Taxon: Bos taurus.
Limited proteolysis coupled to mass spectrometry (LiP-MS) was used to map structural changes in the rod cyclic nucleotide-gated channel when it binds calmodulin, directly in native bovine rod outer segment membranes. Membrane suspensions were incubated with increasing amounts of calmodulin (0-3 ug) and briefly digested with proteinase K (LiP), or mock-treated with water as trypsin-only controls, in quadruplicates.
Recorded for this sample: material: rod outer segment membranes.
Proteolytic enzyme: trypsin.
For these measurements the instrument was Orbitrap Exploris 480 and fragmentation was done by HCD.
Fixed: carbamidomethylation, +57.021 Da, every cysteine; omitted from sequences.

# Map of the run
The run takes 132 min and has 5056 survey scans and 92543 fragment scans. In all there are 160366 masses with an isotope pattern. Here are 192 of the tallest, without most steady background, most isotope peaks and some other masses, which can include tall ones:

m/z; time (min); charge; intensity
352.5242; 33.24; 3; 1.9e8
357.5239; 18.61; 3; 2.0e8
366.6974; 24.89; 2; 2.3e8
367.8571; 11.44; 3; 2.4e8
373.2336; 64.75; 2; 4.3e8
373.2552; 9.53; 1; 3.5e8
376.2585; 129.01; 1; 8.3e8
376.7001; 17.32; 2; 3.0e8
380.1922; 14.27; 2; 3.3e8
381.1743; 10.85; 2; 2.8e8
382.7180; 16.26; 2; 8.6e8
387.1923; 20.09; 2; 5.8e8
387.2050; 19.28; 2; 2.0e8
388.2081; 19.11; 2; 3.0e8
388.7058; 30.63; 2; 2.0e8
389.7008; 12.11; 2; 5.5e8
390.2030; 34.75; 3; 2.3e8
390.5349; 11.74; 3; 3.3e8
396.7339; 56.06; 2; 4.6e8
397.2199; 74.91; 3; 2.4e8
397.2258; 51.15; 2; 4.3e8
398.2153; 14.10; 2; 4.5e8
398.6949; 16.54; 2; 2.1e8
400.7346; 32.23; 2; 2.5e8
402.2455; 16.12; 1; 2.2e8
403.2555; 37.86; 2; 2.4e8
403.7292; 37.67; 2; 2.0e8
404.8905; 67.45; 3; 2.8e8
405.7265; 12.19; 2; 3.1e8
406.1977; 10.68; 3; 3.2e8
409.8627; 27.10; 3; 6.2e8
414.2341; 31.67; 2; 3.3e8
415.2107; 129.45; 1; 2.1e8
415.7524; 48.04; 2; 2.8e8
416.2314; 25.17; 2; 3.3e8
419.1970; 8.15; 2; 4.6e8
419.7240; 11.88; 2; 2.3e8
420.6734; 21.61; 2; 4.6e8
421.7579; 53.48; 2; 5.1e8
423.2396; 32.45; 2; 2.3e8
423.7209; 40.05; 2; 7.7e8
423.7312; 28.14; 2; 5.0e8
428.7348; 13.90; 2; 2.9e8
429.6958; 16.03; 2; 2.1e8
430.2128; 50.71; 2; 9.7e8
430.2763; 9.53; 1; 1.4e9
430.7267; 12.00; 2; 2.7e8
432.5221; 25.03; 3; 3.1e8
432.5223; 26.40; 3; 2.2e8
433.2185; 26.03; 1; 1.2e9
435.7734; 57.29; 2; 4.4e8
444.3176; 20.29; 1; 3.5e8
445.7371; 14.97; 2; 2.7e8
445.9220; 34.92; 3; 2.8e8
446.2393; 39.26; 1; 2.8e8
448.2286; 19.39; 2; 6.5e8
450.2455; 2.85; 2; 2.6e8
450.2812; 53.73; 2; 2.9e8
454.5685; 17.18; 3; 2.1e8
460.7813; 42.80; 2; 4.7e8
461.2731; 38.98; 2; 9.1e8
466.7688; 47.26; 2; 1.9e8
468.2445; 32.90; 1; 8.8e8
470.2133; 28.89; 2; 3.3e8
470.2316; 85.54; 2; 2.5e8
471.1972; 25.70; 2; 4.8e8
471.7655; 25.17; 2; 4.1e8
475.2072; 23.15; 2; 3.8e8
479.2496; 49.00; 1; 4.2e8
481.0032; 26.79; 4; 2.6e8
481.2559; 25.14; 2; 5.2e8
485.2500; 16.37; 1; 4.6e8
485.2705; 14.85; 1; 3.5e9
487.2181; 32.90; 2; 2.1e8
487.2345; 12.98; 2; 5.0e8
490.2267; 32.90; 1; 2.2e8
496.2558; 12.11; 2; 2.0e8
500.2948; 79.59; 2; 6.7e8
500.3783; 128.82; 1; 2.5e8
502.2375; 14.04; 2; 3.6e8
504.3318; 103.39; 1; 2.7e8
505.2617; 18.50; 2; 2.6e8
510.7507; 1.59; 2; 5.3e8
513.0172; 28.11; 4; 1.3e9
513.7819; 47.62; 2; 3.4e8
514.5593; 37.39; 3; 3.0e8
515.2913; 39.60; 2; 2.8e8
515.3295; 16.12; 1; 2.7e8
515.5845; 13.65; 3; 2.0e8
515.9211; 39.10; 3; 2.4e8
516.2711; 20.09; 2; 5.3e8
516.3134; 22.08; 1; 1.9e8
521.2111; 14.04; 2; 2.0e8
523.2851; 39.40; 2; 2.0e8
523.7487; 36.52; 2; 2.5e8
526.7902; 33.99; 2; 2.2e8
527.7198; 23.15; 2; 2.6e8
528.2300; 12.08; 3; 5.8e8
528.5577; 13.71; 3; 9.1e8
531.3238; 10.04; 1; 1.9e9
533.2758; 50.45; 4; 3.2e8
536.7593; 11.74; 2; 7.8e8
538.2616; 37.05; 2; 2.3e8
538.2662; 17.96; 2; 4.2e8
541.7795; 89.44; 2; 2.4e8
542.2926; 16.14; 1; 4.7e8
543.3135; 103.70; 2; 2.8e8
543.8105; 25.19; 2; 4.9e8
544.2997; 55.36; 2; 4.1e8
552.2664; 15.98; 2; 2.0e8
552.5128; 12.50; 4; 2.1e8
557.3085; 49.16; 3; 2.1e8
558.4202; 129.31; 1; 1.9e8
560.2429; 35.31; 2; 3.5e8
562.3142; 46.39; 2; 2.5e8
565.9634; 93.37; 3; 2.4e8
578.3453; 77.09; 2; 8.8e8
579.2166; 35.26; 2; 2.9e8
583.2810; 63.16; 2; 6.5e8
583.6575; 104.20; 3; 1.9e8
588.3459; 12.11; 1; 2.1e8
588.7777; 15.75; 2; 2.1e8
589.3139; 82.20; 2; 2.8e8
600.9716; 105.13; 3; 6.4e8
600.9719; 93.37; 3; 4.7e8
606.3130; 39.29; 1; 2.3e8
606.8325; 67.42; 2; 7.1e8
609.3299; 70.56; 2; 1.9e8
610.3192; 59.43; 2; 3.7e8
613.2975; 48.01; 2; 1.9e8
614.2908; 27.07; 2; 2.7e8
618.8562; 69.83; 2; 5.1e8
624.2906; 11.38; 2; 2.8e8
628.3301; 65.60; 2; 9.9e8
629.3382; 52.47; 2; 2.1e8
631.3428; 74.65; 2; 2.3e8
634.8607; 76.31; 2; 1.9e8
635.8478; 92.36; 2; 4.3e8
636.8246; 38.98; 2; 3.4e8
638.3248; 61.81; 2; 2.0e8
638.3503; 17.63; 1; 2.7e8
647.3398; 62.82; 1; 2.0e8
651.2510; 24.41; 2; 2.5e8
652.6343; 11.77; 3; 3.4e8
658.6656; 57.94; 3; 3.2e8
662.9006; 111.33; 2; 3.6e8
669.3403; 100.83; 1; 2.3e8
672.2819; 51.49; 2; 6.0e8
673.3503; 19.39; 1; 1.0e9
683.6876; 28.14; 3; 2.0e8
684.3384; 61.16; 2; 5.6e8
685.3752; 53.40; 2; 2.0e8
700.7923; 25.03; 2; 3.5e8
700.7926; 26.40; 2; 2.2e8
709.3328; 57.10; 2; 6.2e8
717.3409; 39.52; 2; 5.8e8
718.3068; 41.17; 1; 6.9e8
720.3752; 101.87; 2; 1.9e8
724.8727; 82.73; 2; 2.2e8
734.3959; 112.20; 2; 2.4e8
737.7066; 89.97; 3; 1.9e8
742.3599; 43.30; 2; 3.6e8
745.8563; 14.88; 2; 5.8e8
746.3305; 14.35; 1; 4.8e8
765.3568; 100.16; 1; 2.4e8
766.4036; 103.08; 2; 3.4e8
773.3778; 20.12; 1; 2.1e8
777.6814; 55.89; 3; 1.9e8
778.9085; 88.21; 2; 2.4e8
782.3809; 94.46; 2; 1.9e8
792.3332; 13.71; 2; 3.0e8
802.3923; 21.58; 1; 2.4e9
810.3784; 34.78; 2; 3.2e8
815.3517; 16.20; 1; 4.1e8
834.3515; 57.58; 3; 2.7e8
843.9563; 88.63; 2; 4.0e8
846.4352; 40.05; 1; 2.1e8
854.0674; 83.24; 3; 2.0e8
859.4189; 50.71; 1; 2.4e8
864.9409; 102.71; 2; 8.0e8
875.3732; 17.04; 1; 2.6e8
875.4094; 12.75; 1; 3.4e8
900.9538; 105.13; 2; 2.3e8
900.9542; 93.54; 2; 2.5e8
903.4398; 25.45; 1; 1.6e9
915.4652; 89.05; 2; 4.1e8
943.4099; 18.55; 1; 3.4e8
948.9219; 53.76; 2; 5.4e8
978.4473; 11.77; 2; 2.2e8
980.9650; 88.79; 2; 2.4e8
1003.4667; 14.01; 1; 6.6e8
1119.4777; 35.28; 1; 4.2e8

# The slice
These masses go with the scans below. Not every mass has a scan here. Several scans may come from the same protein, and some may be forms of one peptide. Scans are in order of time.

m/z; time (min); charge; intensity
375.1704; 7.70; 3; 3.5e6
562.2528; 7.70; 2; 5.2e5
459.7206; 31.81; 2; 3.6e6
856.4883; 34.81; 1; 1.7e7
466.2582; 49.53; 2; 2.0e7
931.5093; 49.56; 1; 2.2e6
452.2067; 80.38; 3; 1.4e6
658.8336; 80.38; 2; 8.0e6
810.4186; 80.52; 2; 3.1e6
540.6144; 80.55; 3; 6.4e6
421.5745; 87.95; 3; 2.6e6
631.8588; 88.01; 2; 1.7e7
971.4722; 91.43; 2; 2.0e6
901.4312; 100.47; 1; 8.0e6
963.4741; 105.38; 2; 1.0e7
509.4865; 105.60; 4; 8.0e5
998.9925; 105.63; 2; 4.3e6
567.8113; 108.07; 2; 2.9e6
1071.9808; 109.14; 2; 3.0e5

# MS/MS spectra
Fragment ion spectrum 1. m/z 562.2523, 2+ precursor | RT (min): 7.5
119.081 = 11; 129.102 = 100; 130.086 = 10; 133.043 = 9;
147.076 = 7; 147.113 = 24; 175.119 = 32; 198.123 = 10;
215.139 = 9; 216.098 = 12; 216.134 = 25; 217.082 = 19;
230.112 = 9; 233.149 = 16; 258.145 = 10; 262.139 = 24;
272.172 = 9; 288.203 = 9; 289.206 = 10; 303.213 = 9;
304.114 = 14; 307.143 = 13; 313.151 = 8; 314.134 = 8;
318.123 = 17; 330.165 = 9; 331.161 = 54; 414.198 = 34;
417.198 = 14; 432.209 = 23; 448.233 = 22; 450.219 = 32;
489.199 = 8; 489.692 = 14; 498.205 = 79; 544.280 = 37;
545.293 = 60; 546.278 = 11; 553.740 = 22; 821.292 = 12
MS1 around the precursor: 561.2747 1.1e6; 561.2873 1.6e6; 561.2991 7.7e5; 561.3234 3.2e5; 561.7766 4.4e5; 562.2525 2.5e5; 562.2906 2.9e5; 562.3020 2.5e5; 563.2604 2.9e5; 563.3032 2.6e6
Plausible peptides:
1. RCEEMDRK (85%)
2. anything else (15%)
Source protein: V-type proton ATPase 116 kDa subunit a 1 (ATP6V0A1, Q29466)
Marked peaks: 147.113 is y1, 303.213 is y2, 821.292 is b6, 489.199 is b7^2, 129.102 is y1-H2O, 130.086 is y1-NH3, 553.740 is precursor-NH3^2, 133.043 is imm. C(cam)

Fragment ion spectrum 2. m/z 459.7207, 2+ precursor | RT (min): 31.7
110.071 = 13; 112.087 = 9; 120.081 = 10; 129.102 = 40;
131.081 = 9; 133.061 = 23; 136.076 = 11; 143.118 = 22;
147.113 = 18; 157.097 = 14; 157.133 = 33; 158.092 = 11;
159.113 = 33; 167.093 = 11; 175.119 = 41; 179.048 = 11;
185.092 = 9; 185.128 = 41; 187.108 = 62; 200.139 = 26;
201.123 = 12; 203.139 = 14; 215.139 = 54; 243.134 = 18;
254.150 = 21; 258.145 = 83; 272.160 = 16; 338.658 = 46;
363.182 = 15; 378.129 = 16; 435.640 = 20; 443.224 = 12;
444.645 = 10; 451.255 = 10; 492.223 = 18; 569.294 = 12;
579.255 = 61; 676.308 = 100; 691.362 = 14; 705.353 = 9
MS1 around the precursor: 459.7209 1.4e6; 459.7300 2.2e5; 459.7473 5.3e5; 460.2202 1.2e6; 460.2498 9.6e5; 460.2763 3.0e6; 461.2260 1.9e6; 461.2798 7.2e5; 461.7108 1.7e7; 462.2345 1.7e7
Plausible peptides:
1. LEPSEMGR (99%)
Source protein: V-type proton ATPase 116 kDa subunit a 1 (ATP6V0A1, Q29466)
Marked peaks: 175.119 is y1, 363.182 is y3, 492.223 is y4, 579.255 is y5, 676.308 is y6, 338.658 is y6^2, 243.134 is b2, 158.092 is y1-NH3, 215.139 is a2, 112.087 is imm. R-NH3

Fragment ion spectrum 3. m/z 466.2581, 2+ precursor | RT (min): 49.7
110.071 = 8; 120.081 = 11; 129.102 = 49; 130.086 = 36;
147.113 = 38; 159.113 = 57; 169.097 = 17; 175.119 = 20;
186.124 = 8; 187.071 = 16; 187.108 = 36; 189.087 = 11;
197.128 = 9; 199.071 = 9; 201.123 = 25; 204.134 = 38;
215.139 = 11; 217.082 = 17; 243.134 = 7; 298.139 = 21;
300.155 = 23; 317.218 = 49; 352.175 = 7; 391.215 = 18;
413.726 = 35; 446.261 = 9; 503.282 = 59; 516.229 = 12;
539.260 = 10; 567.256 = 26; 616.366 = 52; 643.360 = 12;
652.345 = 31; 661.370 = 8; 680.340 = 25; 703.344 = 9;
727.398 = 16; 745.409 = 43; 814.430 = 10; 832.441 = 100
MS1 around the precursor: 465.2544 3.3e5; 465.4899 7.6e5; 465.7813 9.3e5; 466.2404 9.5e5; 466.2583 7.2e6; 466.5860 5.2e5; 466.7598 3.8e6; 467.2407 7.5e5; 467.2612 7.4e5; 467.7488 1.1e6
Plausible peptides:
1. VSELGELGK (99%)
Source protein: V-type proton ATPase 116 kDa subunit a 1 (ATP6V0A1, Q29466)
Marked peaks: 147.113 is y1, 204.134 is y2, 317.218 is y3, 446.261 is y4, 503.282 is y5, 616.366 is y6, 745.409 is y7, 832.441 is y8, 187.108 is b2, 129.102 is y1-H2O, 130.086 is y1-NH3, 186.124 is y2-H2O, 727.398 is y7-H2O, 814.430 is y8-H2O, 169.097 is b2-H2O, 298.139 is b3-H2O, 159.113 is a2, 187.071 is int GE, 189.087 is int SE-CO, 199.071 is int SE-H2O, 215.139 is int EL-CO, 217.082 is int SE, 243.134 is int EL, 300.155 is int ELG

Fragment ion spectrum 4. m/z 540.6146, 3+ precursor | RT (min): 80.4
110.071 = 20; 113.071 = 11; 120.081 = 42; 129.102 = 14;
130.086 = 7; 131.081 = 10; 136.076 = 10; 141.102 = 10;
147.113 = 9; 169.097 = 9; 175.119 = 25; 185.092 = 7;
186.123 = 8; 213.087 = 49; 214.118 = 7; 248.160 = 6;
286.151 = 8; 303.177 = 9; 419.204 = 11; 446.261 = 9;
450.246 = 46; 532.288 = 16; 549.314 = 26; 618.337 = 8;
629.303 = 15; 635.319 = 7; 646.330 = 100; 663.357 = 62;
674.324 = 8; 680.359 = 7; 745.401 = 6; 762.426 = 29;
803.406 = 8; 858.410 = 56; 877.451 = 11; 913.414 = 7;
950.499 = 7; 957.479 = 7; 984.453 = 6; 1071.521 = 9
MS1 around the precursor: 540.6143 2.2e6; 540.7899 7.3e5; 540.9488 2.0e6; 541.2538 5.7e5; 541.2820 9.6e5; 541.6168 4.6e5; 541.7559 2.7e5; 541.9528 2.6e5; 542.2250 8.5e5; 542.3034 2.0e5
Plausible peptides:
1. FRDLNPDVNVFQR (99%)
Source protein: V-type proton ATPase 116 kDa subunit a 1 (ATP6V0A1, Q29466)
Marked peaks: 175.119 is y1, 303.177 is y2, 450.246 is y3, 549.314 is y4, 663.357 is y5, 762.426 is y6, 877.451 is y7, 419.204 is b3, 532.288 is b4, 646.330 is b5, 858.410 is b7, 957.479 is b8, 1071.521 is b9, 286.151 is y2-NH3, 745.401 is y6-NH3, 629.303 is b5-NH3, 618.337 is a5, 185.092 is int PD-CO, 186.123 is int VN-CO, 213.087 is int PD, 214.118 is int VN, 120.081 is imm. F

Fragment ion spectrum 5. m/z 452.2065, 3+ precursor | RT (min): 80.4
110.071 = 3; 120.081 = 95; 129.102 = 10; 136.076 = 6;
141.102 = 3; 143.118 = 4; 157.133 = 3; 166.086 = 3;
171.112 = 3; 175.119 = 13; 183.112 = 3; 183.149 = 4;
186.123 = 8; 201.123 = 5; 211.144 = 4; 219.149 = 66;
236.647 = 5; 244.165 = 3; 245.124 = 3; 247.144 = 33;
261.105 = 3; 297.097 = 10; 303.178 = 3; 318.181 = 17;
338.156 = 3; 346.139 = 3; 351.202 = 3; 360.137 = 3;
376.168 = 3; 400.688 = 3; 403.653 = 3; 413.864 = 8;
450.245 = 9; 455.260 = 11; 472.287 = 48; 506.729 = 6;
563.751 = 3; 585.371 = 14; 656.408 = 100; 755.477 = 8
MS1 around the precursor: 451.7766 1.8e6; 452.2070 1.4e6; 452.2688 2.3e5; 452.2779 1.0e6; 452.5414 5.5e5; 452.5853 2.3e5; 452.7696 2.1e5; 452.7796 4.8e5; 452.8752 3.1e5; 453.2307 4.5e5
Against scan 4, the neutral mass is about 265.22 Da lighter. Recurring here: that scan's y1, y2 and y3.
Plausible peptides:
1. DLNPDVNVFQR and a calcium ion in place of two protons (+37.947 Da), position not fixed by the fragments (65%)
2. anything else (35%)
Source protein: V-type proton ATPase 116 kDa subunit a 1 (ATP6V0A1, Q29466), if the peptide is right
Marked peaks: 175.119 is y1, 303.178 is y2, 450.245 is y3, 506.729 is y8^2, 338.156 is y8^3, 563.751 is y9^2, 376.168 is y9^3, 413.864 is y10^3, 201.123 is a2, 120.081 is imm. F

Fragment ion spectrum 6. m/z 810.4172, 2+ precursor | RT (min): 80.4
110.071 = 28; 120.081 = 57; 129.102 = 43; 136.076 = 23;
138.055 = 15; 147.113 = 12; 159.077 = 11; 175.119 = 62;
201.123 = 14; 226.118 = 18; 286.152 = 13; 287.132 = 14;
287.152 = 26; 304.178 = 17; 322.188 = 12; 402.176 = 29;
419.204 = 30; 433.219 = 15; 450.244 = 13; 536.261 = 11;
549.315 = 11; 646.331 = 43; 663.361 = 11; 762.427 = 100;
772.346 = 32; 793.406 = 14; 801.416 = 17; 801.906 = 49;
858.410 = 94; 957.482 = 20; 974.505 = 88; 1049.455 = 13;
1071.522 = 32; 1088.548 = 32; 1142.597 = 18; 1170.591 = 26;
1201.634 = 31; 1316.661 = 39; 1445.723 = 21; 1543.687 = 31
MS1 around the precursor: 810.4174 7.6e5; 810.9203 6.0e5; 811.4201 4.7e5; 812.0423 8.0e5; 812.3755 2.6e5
Same neutral mass as scan 4, at another charge and at about the same time. Shared peaks include scan 4's b7, b8, b9, y1, y3, y4, y5 and y6.
Plausible peptides:
1. FRDLNPDVNVFQR (99%)
Source protein: V-type proton ATPase 116 kDa subunit a 1 (ATP6V0A1, Q29466)
Marked peaks: 175.119 is y1, 450.244 is y3, 549.315 is y4, 663.361 is y5, 762.427 is y6, 974.505 is y8, 1088.548 is y9, 1201.634 is y10, 1316.661 is y11, 304.178 is b2, 419.204 is b3, 646.331 is b5, 858.410 is b7, 957.482 is b8, 1071.522 is b9, 536.261 is b9^2, 1170.591 is b10, 1445.723 is b12, 286.152 is y2-NH3, 433.219 is y3-NH3, 287.152 is b2-NH3, 402.176 is b3-NH3, 1142.597 is a10, 801.416 is precursor-H2O^2, 801.906 is precursor-NH3^2, 120.081 is imm. F

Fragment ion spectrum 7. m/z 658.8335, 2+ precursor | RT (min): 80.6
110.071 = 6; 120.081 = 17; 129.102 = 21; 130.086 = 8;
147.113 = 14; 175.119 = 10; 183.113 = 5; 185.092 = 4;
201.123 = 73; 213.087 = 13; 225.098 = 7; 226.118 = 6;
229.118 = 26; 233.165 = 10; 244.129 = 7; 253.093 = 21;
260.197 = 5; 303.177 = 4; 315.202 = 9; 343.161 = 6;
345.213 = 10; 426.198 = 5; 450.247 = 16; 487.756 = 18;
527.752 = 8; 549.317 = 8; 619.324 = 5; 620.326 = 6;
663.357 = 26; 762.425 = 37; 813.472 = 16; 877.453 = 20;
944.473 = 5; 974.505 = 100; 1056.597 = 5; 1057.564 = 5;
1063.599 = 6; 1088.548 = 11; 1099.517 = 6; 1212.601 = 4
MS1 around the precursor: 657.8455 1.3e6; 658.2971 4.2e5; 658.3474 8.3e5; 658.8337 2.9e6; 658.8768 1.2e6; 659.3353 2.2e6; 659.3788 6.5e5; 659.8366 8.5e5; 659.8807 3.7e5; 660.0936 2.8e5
Relative to scan 6, the neutral mass is about 303.17 Da lighter. Shared peaks include that scan's y1, y3, y4, y5, y6, y8 and y9. Moved by the same mass: scan 6's b5 to 343.161 (b3 here).
Plausible peptides:
1. DLNPDVNVFQR (99%)
Source protein: V-type proton ATPase 116 kDa subunit a 1 (ATP6V0A1, Q29466)
Marked peaks: 175.119 is y1, 303.177 is y2, 450.247 is y3, 549.317 is y4, 663.357 is y5, 762.425 is y6, 877.453 is y7, 974.505 is y8, 487.756 is y8^2, 1088.548 is y9, 229.118 is b2, 343.161 is b3, 201.123 is a2, 185.092 is int PD-CO, 213.087 is int PD, 426.198 is int NPDV, 120.081 is imm. F

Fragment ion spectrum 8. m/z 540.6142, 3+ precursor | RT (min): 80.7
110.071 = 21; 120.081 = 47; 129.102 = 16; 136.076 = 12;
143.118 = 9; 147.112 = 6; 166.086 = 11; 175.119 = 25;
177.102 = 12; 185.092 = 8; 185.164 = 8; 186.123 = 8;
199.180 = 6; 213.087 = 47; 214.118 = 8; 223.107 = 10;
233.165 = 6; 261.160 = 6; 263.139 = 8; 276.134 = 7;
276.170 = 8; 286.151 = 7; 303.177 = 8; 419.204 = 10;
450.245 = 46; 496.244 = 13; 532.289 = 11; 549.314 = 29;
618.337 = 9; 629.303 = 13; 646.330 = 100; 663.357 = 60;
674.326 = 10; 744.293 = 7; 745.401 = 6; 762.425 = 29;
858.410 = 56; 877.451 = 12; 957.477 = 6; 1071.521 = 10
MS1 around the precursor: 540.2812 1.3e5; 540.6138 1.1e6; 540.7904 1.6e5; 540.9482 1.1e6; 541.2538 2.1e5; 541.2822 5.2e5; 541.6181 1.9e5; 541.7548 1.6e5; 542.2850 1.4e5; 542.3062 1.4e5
Same neutral mass as scan 6, in a different charge state and at about the same time. The peaks in common include scan 6's b7, b8, b9, y1, y3, y4, y5 and y6.
Plausible peptides:
1. FRDLNPDVNVFQR (99%)
Source protein: V-type proton ATPase 116 kDa subunit a 1 (ATP6V0A1, Q29466)
Marked peaks: 175.119 is y1, 303.177 is y2, 450.245 is y3, 549.314 is y4, 663.357 is y5, 762.425 is y6, 877.451 is y7, 419.204 is b3, 532.289 is b4, 646.330 is b5, 858.410 is b7, 957.477 is b8, 1071.521 is b9, 286.151 is y2-NH3, 745.401 is y6-NH3, 629.303 is b5-NH3, 618.337 is a5, 185.092 is int PD-CO, 186.123 is int VN-CO, 213.087 is int PD, 214.118 is int VN, 276.134 is int FQ, 120.081 is imm. F

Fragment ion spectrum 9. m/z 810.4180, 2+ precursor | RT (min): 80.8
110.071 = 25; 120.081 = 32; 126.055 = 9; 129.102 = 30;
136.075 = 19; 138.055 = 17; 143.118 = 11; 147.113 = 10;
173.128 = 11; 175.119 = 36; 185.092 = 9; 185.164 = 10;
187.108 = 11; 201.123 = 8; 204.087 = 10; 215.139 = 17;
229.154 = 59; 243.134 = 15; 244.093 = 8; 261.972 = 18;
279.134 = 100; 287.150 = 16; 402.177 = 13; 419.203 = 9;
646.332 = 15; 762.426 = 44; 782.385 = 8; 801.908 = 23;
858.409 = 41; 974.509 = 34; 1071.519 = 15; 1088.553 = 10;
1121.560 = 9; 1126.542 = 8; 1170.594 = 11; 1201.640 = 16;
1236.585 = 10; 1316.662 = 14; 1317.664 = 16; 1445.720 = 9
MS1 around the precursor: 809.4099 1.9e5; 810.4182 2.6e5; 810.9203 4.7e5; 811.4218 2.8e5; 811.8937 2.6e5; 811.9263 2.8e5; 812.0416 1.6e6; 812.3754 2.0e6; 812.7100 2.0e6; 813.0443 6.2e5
The same neutral mass as scan 4, in a different charge state and at about the same time. Recurring here: scan 4's b3, b5, b7, b9, y1 and y6.
Plausible peptides:
1. FRDLNPDVNVFQR (99%)
Source protein: V-type proton ATPase 116 kDa subunit a 1 (ATP6V0A1, Q29466)
Marked peaks: 175.119 is y1, 762.426 is y6, 974.509 is y8, 1088.553 is y9, 1201.640 is y10, 1316.662 is y11, 419.203 is b3, 646.332 is b5, 858.409 is b7, 1071.519 is b9, 1170.594 is b10, 1317.664 is b11, 1445.720 is b12, 287.150 is b2-NH3, 402.177 is b3-NH3, 801.908 is precursor-NH3^2, 120.081 is imm. F

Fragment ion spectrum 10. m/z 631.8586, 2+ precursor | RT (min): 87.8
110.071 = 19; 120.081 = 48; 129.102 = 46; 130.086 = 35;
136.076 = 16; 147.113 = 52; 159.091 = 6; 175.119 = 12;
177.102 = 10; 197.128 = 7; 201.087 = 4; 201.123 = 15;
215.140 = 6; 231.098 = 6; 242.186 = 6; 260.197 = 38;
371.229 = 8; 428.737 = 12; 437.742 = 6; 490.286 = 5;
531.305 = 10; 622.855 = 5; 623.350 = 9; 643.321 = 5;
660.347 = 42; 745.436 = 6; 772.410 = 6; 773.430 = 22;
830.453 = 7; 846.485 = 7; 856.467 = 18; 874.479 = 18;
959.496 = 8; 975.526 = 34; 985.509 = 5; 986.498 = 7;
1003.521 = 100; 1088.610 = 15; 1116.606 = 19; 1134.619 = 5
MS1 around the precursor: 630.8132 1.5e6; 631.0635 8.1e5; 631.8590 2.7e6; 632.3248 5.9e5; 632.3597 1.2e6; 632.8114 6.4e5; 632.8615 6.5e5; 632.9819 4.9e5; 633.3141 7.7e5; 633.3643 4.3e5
Plausible peptides:
1. RNFLELTELK (99%)
Source protein: V-type proton ATPase 116 kDa subunit a 1 (ATP6V0A1, Q29466)
Marked peaks: 147.113 is y1, 260.197 is y2, 490.286 is y4, 531.305 is b4, 660.347 is b5, 773.430 is b6, 874.479 is b7, 437.742 is b7^2, 1003.521 is b8, 1116.606 is b9, 129.102 is y1-H2O, 130.086 is y1-NH3, 242.186 is y2-H2O, 371.229 is y3-H2O, 643.321 is b5-NH3, 856.467 is b7-H2O, 428.737 is b7-H2O^2, 985.509 is b8-H2O, 986.498 is b8-NH3, 745.436 is a6, 846.485 is a7, 975.526 is a8, 1088.610 is a9, 622.855 is precursor-H2O^2, 623.350 is precursor-NH3^2, 197.128 is int LT-H2O, 215.140 is int LT, 231.098 is int TE, 120.081 is imm. F

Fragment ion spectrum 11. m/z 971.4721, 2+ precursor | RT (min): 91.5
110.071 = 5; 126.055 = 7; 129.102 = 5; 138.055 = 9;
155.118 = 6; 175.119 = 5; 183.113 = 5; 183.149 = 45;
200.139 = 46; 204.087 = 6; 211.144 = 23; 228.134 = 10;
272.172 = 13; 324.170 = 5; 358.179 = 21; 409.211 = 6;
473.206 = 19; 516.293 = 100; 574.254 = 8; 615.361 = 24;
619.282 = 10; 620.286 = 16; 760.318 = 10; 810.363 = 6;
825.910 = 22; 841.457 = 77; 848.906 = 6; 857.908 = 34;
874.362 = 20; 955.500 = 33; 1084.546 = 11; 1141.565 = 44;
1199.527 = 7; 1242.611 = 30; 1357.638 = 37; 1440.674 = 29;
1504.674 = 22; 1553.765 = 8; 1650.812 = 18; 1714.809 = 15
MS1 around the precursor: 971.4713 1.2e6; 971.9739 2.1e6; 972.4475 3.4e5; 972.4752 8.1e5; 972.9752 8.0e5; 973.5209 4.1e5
Plausible peptides:
1. NIPIM[Oxidation]DTGENPEVPFPR (99%)
Source protein: V-type proton ATPase 116 kDa subunit a 1 (ATP6V0A1, Q29466)
Marked peaks: 175.119 is y1, 272.172 is y2, 516.293 is y4, 615.361 is y5, 841.457 is y7, 955.500 is y8, 1084.546 is y9, 1141.565 is y10, 1242.611 is y11, 1357.638 is y12, 1504.674 is y13, 1714.809 is y15, 857.908 is y15^2, 228.134 is b2, 1440.674 is y13-CH4SO, 1553.765 is y14-CH4SO, 1650.812 is y15-CH4SO, 825.910 is y15-CH4SO^2, 848.906 is y15-H2O^2, 200.139 is a2, 183.149 is int IP-CO, 211.144 is int IP, 358.179 is int PIM[Oxidation], 473.206 is int PIM[Oxidation]D, 574.254 is int PIM[Oxidation]DT

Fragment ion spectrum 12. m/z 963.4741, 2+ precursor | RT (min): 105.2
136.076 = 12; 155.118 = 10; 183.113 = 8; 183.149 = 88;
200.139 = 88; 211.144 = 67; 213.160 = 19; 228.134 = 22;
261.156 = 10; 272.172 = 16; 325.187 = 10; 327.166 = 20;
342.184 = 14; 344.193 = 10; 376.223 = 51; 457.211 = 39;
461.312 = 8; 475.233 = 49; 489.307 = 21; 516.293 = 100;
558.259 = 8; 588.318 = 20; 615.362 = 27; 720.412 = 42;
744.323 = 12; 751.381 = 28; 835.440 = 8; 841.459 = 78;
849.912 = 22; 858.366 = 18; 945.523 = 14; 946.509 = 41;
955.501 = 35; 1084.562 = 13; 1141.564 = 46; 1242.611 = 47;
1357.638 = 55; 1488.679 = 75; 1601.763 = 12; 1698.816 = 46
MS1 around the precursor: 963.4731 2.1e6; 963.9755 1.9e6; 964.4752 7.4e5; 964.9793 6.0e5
Relative to scan 11, the neutral mass is about 16.00 Da lighter. Recurring here: that scan's y2, y4, y5, y7, y8, y10, y11 and y12. Moved by the same mass, divided by the ion's charge: scan 11's y13 to 1488.679, y15 to 1698.816, y15^2 to 849.912.
Plausible peptides:
1. NIPIMDTGENPEVPFPR (99%)
Source protein: V-type proton ATPase 116 kDa subunit a 1 (ATP6V0A1, Q29466)
Marked peaks: 272.172 is y2, 516.293 is y4, 615.362 is y5, 841.459 is y7, 955.501 is y8, 1141.564 is y10, 1242.611 is y11, 1357.638 is y12, 1488.679 is y13, 1601.763 is y14, 1698.816 is y15, 849.912 is y15^2, 228.134 is b2, 325.187 is b3, 200.139 is a2, 183.149 is int IP-CO, 211.144 is int IP, 342.184 is int PIM, 457.211 is int PIMD, 558.259 is int PIMDT

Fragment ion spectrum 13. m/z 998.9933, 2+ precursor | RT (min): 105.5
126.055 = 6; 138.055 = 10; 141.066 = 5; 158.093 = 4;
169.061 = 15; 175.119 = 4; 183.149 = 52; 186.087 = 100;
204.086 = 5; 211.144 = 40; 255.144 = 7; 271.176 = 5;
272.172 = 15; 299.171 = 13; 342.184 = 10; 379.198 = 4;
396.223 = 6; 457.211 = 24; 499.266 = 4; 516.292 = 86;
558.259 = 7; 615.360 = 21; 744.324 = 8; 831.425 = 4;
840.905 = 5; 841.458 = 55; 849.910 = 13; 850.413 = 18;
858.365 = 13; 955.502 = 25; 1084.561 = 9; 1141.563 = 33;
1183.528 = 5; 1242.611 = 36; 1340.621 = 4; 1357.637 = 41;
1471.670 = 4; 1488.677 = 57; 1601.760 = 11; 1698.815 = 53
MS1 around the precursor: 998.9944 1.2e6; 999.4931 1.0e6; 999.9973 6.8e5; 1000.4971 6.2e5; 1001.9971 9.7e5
Compared with scan 12, the neutral mass is about 71.04 Da heavier. The peaks in common include scan 12's y8, y10, y11, y12, y13, y14, y15 and y15^2. Moved by the same mass: that scan's b2 to 299.171 (b3 here), b3 to 396.223 (b4 here).
Plausible peptides:
1. ANIPIMDTGENPEVPFPR (99%)
Source protein: V-type proton ATPase 116 kDa subunit a 1 (ATP6V0A1, Q29466)
Marked peaks: 175.119 is y1, 272.172 is y2, 516.292 is y4, 615.360 is y5, 841.458 is y7, 955.502 is y8, 1141.563 is y10, 1242.611 is y11, 1357.637 is y12, 1488.677 is y13, 1601.760 is y14, 1698.815 is y15, 849.910 is y15^2, 186.087 is b2, 299.171 is b3, 396.223 is b4, 255.144 is y2-NH3, 499.266 is y4-NH3, 1340.621 is y12-NH3, 840.905 is y15-H2O^2, 169.061 is b2-NH3, 379.198 is b4-NH3, 158.093 is a2, 271.176 is a3, 183.149 is int IP-CO, 211.144 is int IP, 342.184 is int PIM, 457.211 is int PIMD, 558.259 is int PIMDT, 850.413 is y15^2 13C

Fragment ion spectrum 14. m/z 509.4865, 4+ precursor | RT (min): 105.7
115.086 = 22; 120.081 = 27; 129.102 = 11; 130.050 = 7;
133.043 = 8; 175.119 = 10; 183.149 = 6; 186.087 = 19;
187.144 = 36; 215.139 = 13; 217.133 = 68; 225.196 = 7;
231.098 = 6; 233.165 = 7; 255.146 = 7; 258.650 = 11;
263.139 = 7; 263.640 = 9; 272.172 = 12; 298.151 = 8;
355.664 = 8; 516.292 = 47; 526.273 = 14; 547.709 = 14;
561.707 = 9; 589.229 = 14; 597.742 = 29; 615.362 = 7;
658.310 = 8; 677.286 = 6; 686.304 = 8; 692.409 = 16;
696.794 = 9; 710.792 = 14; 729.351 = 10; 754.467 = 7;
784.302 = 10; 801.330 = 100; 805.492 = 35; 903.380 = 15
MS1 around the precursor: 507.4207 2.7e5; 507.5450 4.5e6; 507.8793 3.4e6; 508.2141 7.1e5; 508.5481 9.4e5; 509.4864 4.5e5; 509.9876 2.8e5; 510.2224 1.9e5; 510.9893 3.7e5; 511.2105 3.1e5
Plausible peptides:
1. ANIPIMDTGENPEVPFPR plus a calcium ion in place of two protons (+37.947 Da), site not determined (40%)
2. anything else (60%)
Source protein: V-type proton ATPase 116 kDa subunit a 1 (ATP6V0A1, Q29466), if the peptide is right
Marked peaks: 175.119 is y1, 272.172 is y2, 516.292 is y4, 258.650 is y4^2, 615.362 is y5, 186.087 is b2, 255.146 is y2-NH3, 120.081 is imm. F

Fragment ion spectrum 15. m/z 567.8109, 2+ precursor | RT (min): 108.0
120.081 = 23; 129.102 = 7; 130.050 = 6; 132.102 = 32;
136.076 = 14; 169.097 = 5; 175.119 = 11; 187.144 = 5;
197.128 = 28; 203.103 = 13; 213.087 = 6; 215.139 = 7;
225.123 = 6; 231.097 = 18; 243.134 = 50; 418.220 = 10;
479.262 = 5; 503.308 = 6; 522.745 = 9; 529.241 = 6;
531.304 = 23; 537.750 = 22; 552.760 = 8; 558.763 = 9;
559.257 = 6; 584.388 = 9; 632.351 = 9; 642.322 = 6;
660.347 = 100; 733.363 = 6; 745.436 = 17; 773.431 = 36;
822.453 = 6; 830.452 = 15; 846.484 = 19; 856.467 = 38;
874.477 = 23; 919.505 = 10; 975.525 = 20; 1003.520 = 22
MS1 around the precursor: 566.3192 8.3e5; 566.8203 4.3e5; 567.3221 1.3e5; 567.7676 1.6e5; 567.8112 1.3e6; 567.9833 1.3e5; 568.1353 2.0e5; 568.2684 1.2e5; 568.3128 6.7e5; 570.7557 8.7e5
Against scan 10, this peptide measures about 128.10 Da lighter. Shared peaks include that scan's b4, b5, b6, b7 and b8. Shifted by that mass: that scan's y2 to 132.102 (y1 here).
Plausible peptides:
1. RNFLELTEL (99%)
Source protein: V-type proton ATPase 116 kDa subunit a 1 (ATP6V0A1, Q29466)
Marked peaks: 132.102 is y1, 418.220 is b3, 531.304 is b4, 660.347 is b5, 773.431 is b6, 874.477 is b7, 1003.520 is b8, 243.134 is y2-H2O, 856.467 is b7-H2O, 503.308 is a4, 632.351 is a5, 745.436 is a6, 846.484 is a7, 975.525 is a8, 187.144 is int LT-CO, 197.128 is int LT-H2O, 203.103 is int TE-CO, 213.087 is int TE-H2O, 215.139 is int LT, 231.097 is int TE, 120.081 is imm. F

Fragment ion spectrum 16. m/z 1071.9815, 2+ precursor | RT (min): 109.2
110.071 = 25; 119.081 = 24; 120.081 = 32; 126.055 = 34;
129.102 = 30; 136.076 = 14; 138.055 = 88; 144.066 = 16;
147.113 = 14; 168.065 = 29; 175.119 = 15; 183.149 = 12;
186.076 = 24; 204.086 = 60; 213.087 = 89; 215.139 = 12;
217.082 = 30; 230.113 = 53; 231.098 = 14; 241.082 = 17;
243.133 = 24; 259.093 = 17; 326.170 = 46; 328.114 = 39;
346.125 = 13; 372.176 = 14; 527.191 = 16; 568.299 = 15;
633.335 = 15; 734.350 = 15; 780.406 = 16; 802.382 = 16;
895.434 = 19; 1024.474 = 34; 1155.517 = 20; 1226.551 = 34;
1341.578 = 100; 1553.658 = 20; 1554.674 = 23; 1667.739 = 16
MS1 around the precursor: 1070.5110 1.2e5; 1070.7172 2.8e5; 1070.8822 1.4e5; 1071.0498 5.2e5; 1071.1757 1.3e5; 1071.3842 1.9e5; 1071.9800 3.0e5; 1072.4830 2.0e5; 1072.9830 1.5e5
Plausible peptides:
1. KTQQFFDEMADPDLLEES (90%)
Source protein: V-type proton ATPase 116 kDa subunit a 1 (ATP6V0A1, Q29466)
Marked peaks: 802.382 is y7, 633.335 is b5, 780.406 is b6, 895.434 is b7, 1024.474 is b8, 1155.517 is b9, 1226.551 is b10, 1341.578 is b11, 1553.658 is b13, 217.082 is y2-H2O, 346.125 is y3-H2O, 326.170 is int PDL, 328.114 is int DPD, 372.176 is int LEE, 568.299 is int PDLLE, 120.081 is imm. F, 1554.674 is b13 13C

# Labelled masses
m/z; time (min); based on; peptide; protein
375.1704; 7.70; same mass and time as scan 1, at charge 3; RCEEMDRK; ATP6V0A1
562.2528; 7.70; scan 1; RCEEMDRK; ATP6V0A1
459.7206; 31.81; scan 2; LEPSEMGR; ATP6V0A1
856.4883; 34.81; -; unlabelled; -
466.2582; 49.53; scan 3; VSELGELGK; ATP6V0A1
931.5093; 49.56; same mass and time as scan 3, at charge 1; VSELGELGK; ATP6V0A1
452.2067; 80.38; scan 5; DLNPDVNVFQR, carrying a calcium ion in place of two protons (+37.947 Da) at an undetermined site (uncertain); ATP6V0A1, if the peptide is right
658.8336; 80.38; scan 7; DLNPDVNVFQR; ATP6V0A1
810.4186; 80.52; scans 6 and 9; FRDLNPDVNVFQR; ATP6V0A1
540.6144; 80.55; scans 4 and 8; FRDLNPDVNVFQR; ATP6V0A1
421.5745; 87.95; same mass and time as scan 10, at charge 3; RNFLELTELK; ATP6V0A1
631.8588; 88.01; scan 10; RNFLELTELK; ATP6V0A1
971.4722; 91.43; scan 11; NIPIM[Oxidation]DTGENPEVPFPR; ATP6V0A1
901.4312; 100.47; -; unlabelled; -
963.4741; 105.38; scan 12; NIPIMDTGENPEVPFPR; ATP6V0A1
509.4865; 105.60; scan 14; ANIPIMDTGENPEVPFPR + a calcium ion in place of two protons (+37.947 Da) (site open) (only a guess); ATP6V0A1, if the peptide is right
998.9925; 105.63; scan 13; ANIPIMDTGENPEVPFPR; ATP6V0A1
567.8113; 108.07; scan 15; RNFLELTEL; ATP6V0A1
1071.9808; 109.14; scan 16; KTQQFFDEMADPDLLEES; ATP6V0A1

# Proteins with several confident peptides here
- Scans 1, 2, 3, 4, 6, 7, 8, 9, 10, 11, 12, 13, 15 and 16: 10 peptides of V-type proton ATPase 116 kDa subunit a 1 (ATP6V0A1, Q29466). These scans cover residues 26-34, 37-49, 57-64, 75-92, 120-129, 134-151 and 155-162 of its 838 residues. Scans 5 and 14 may belong here too.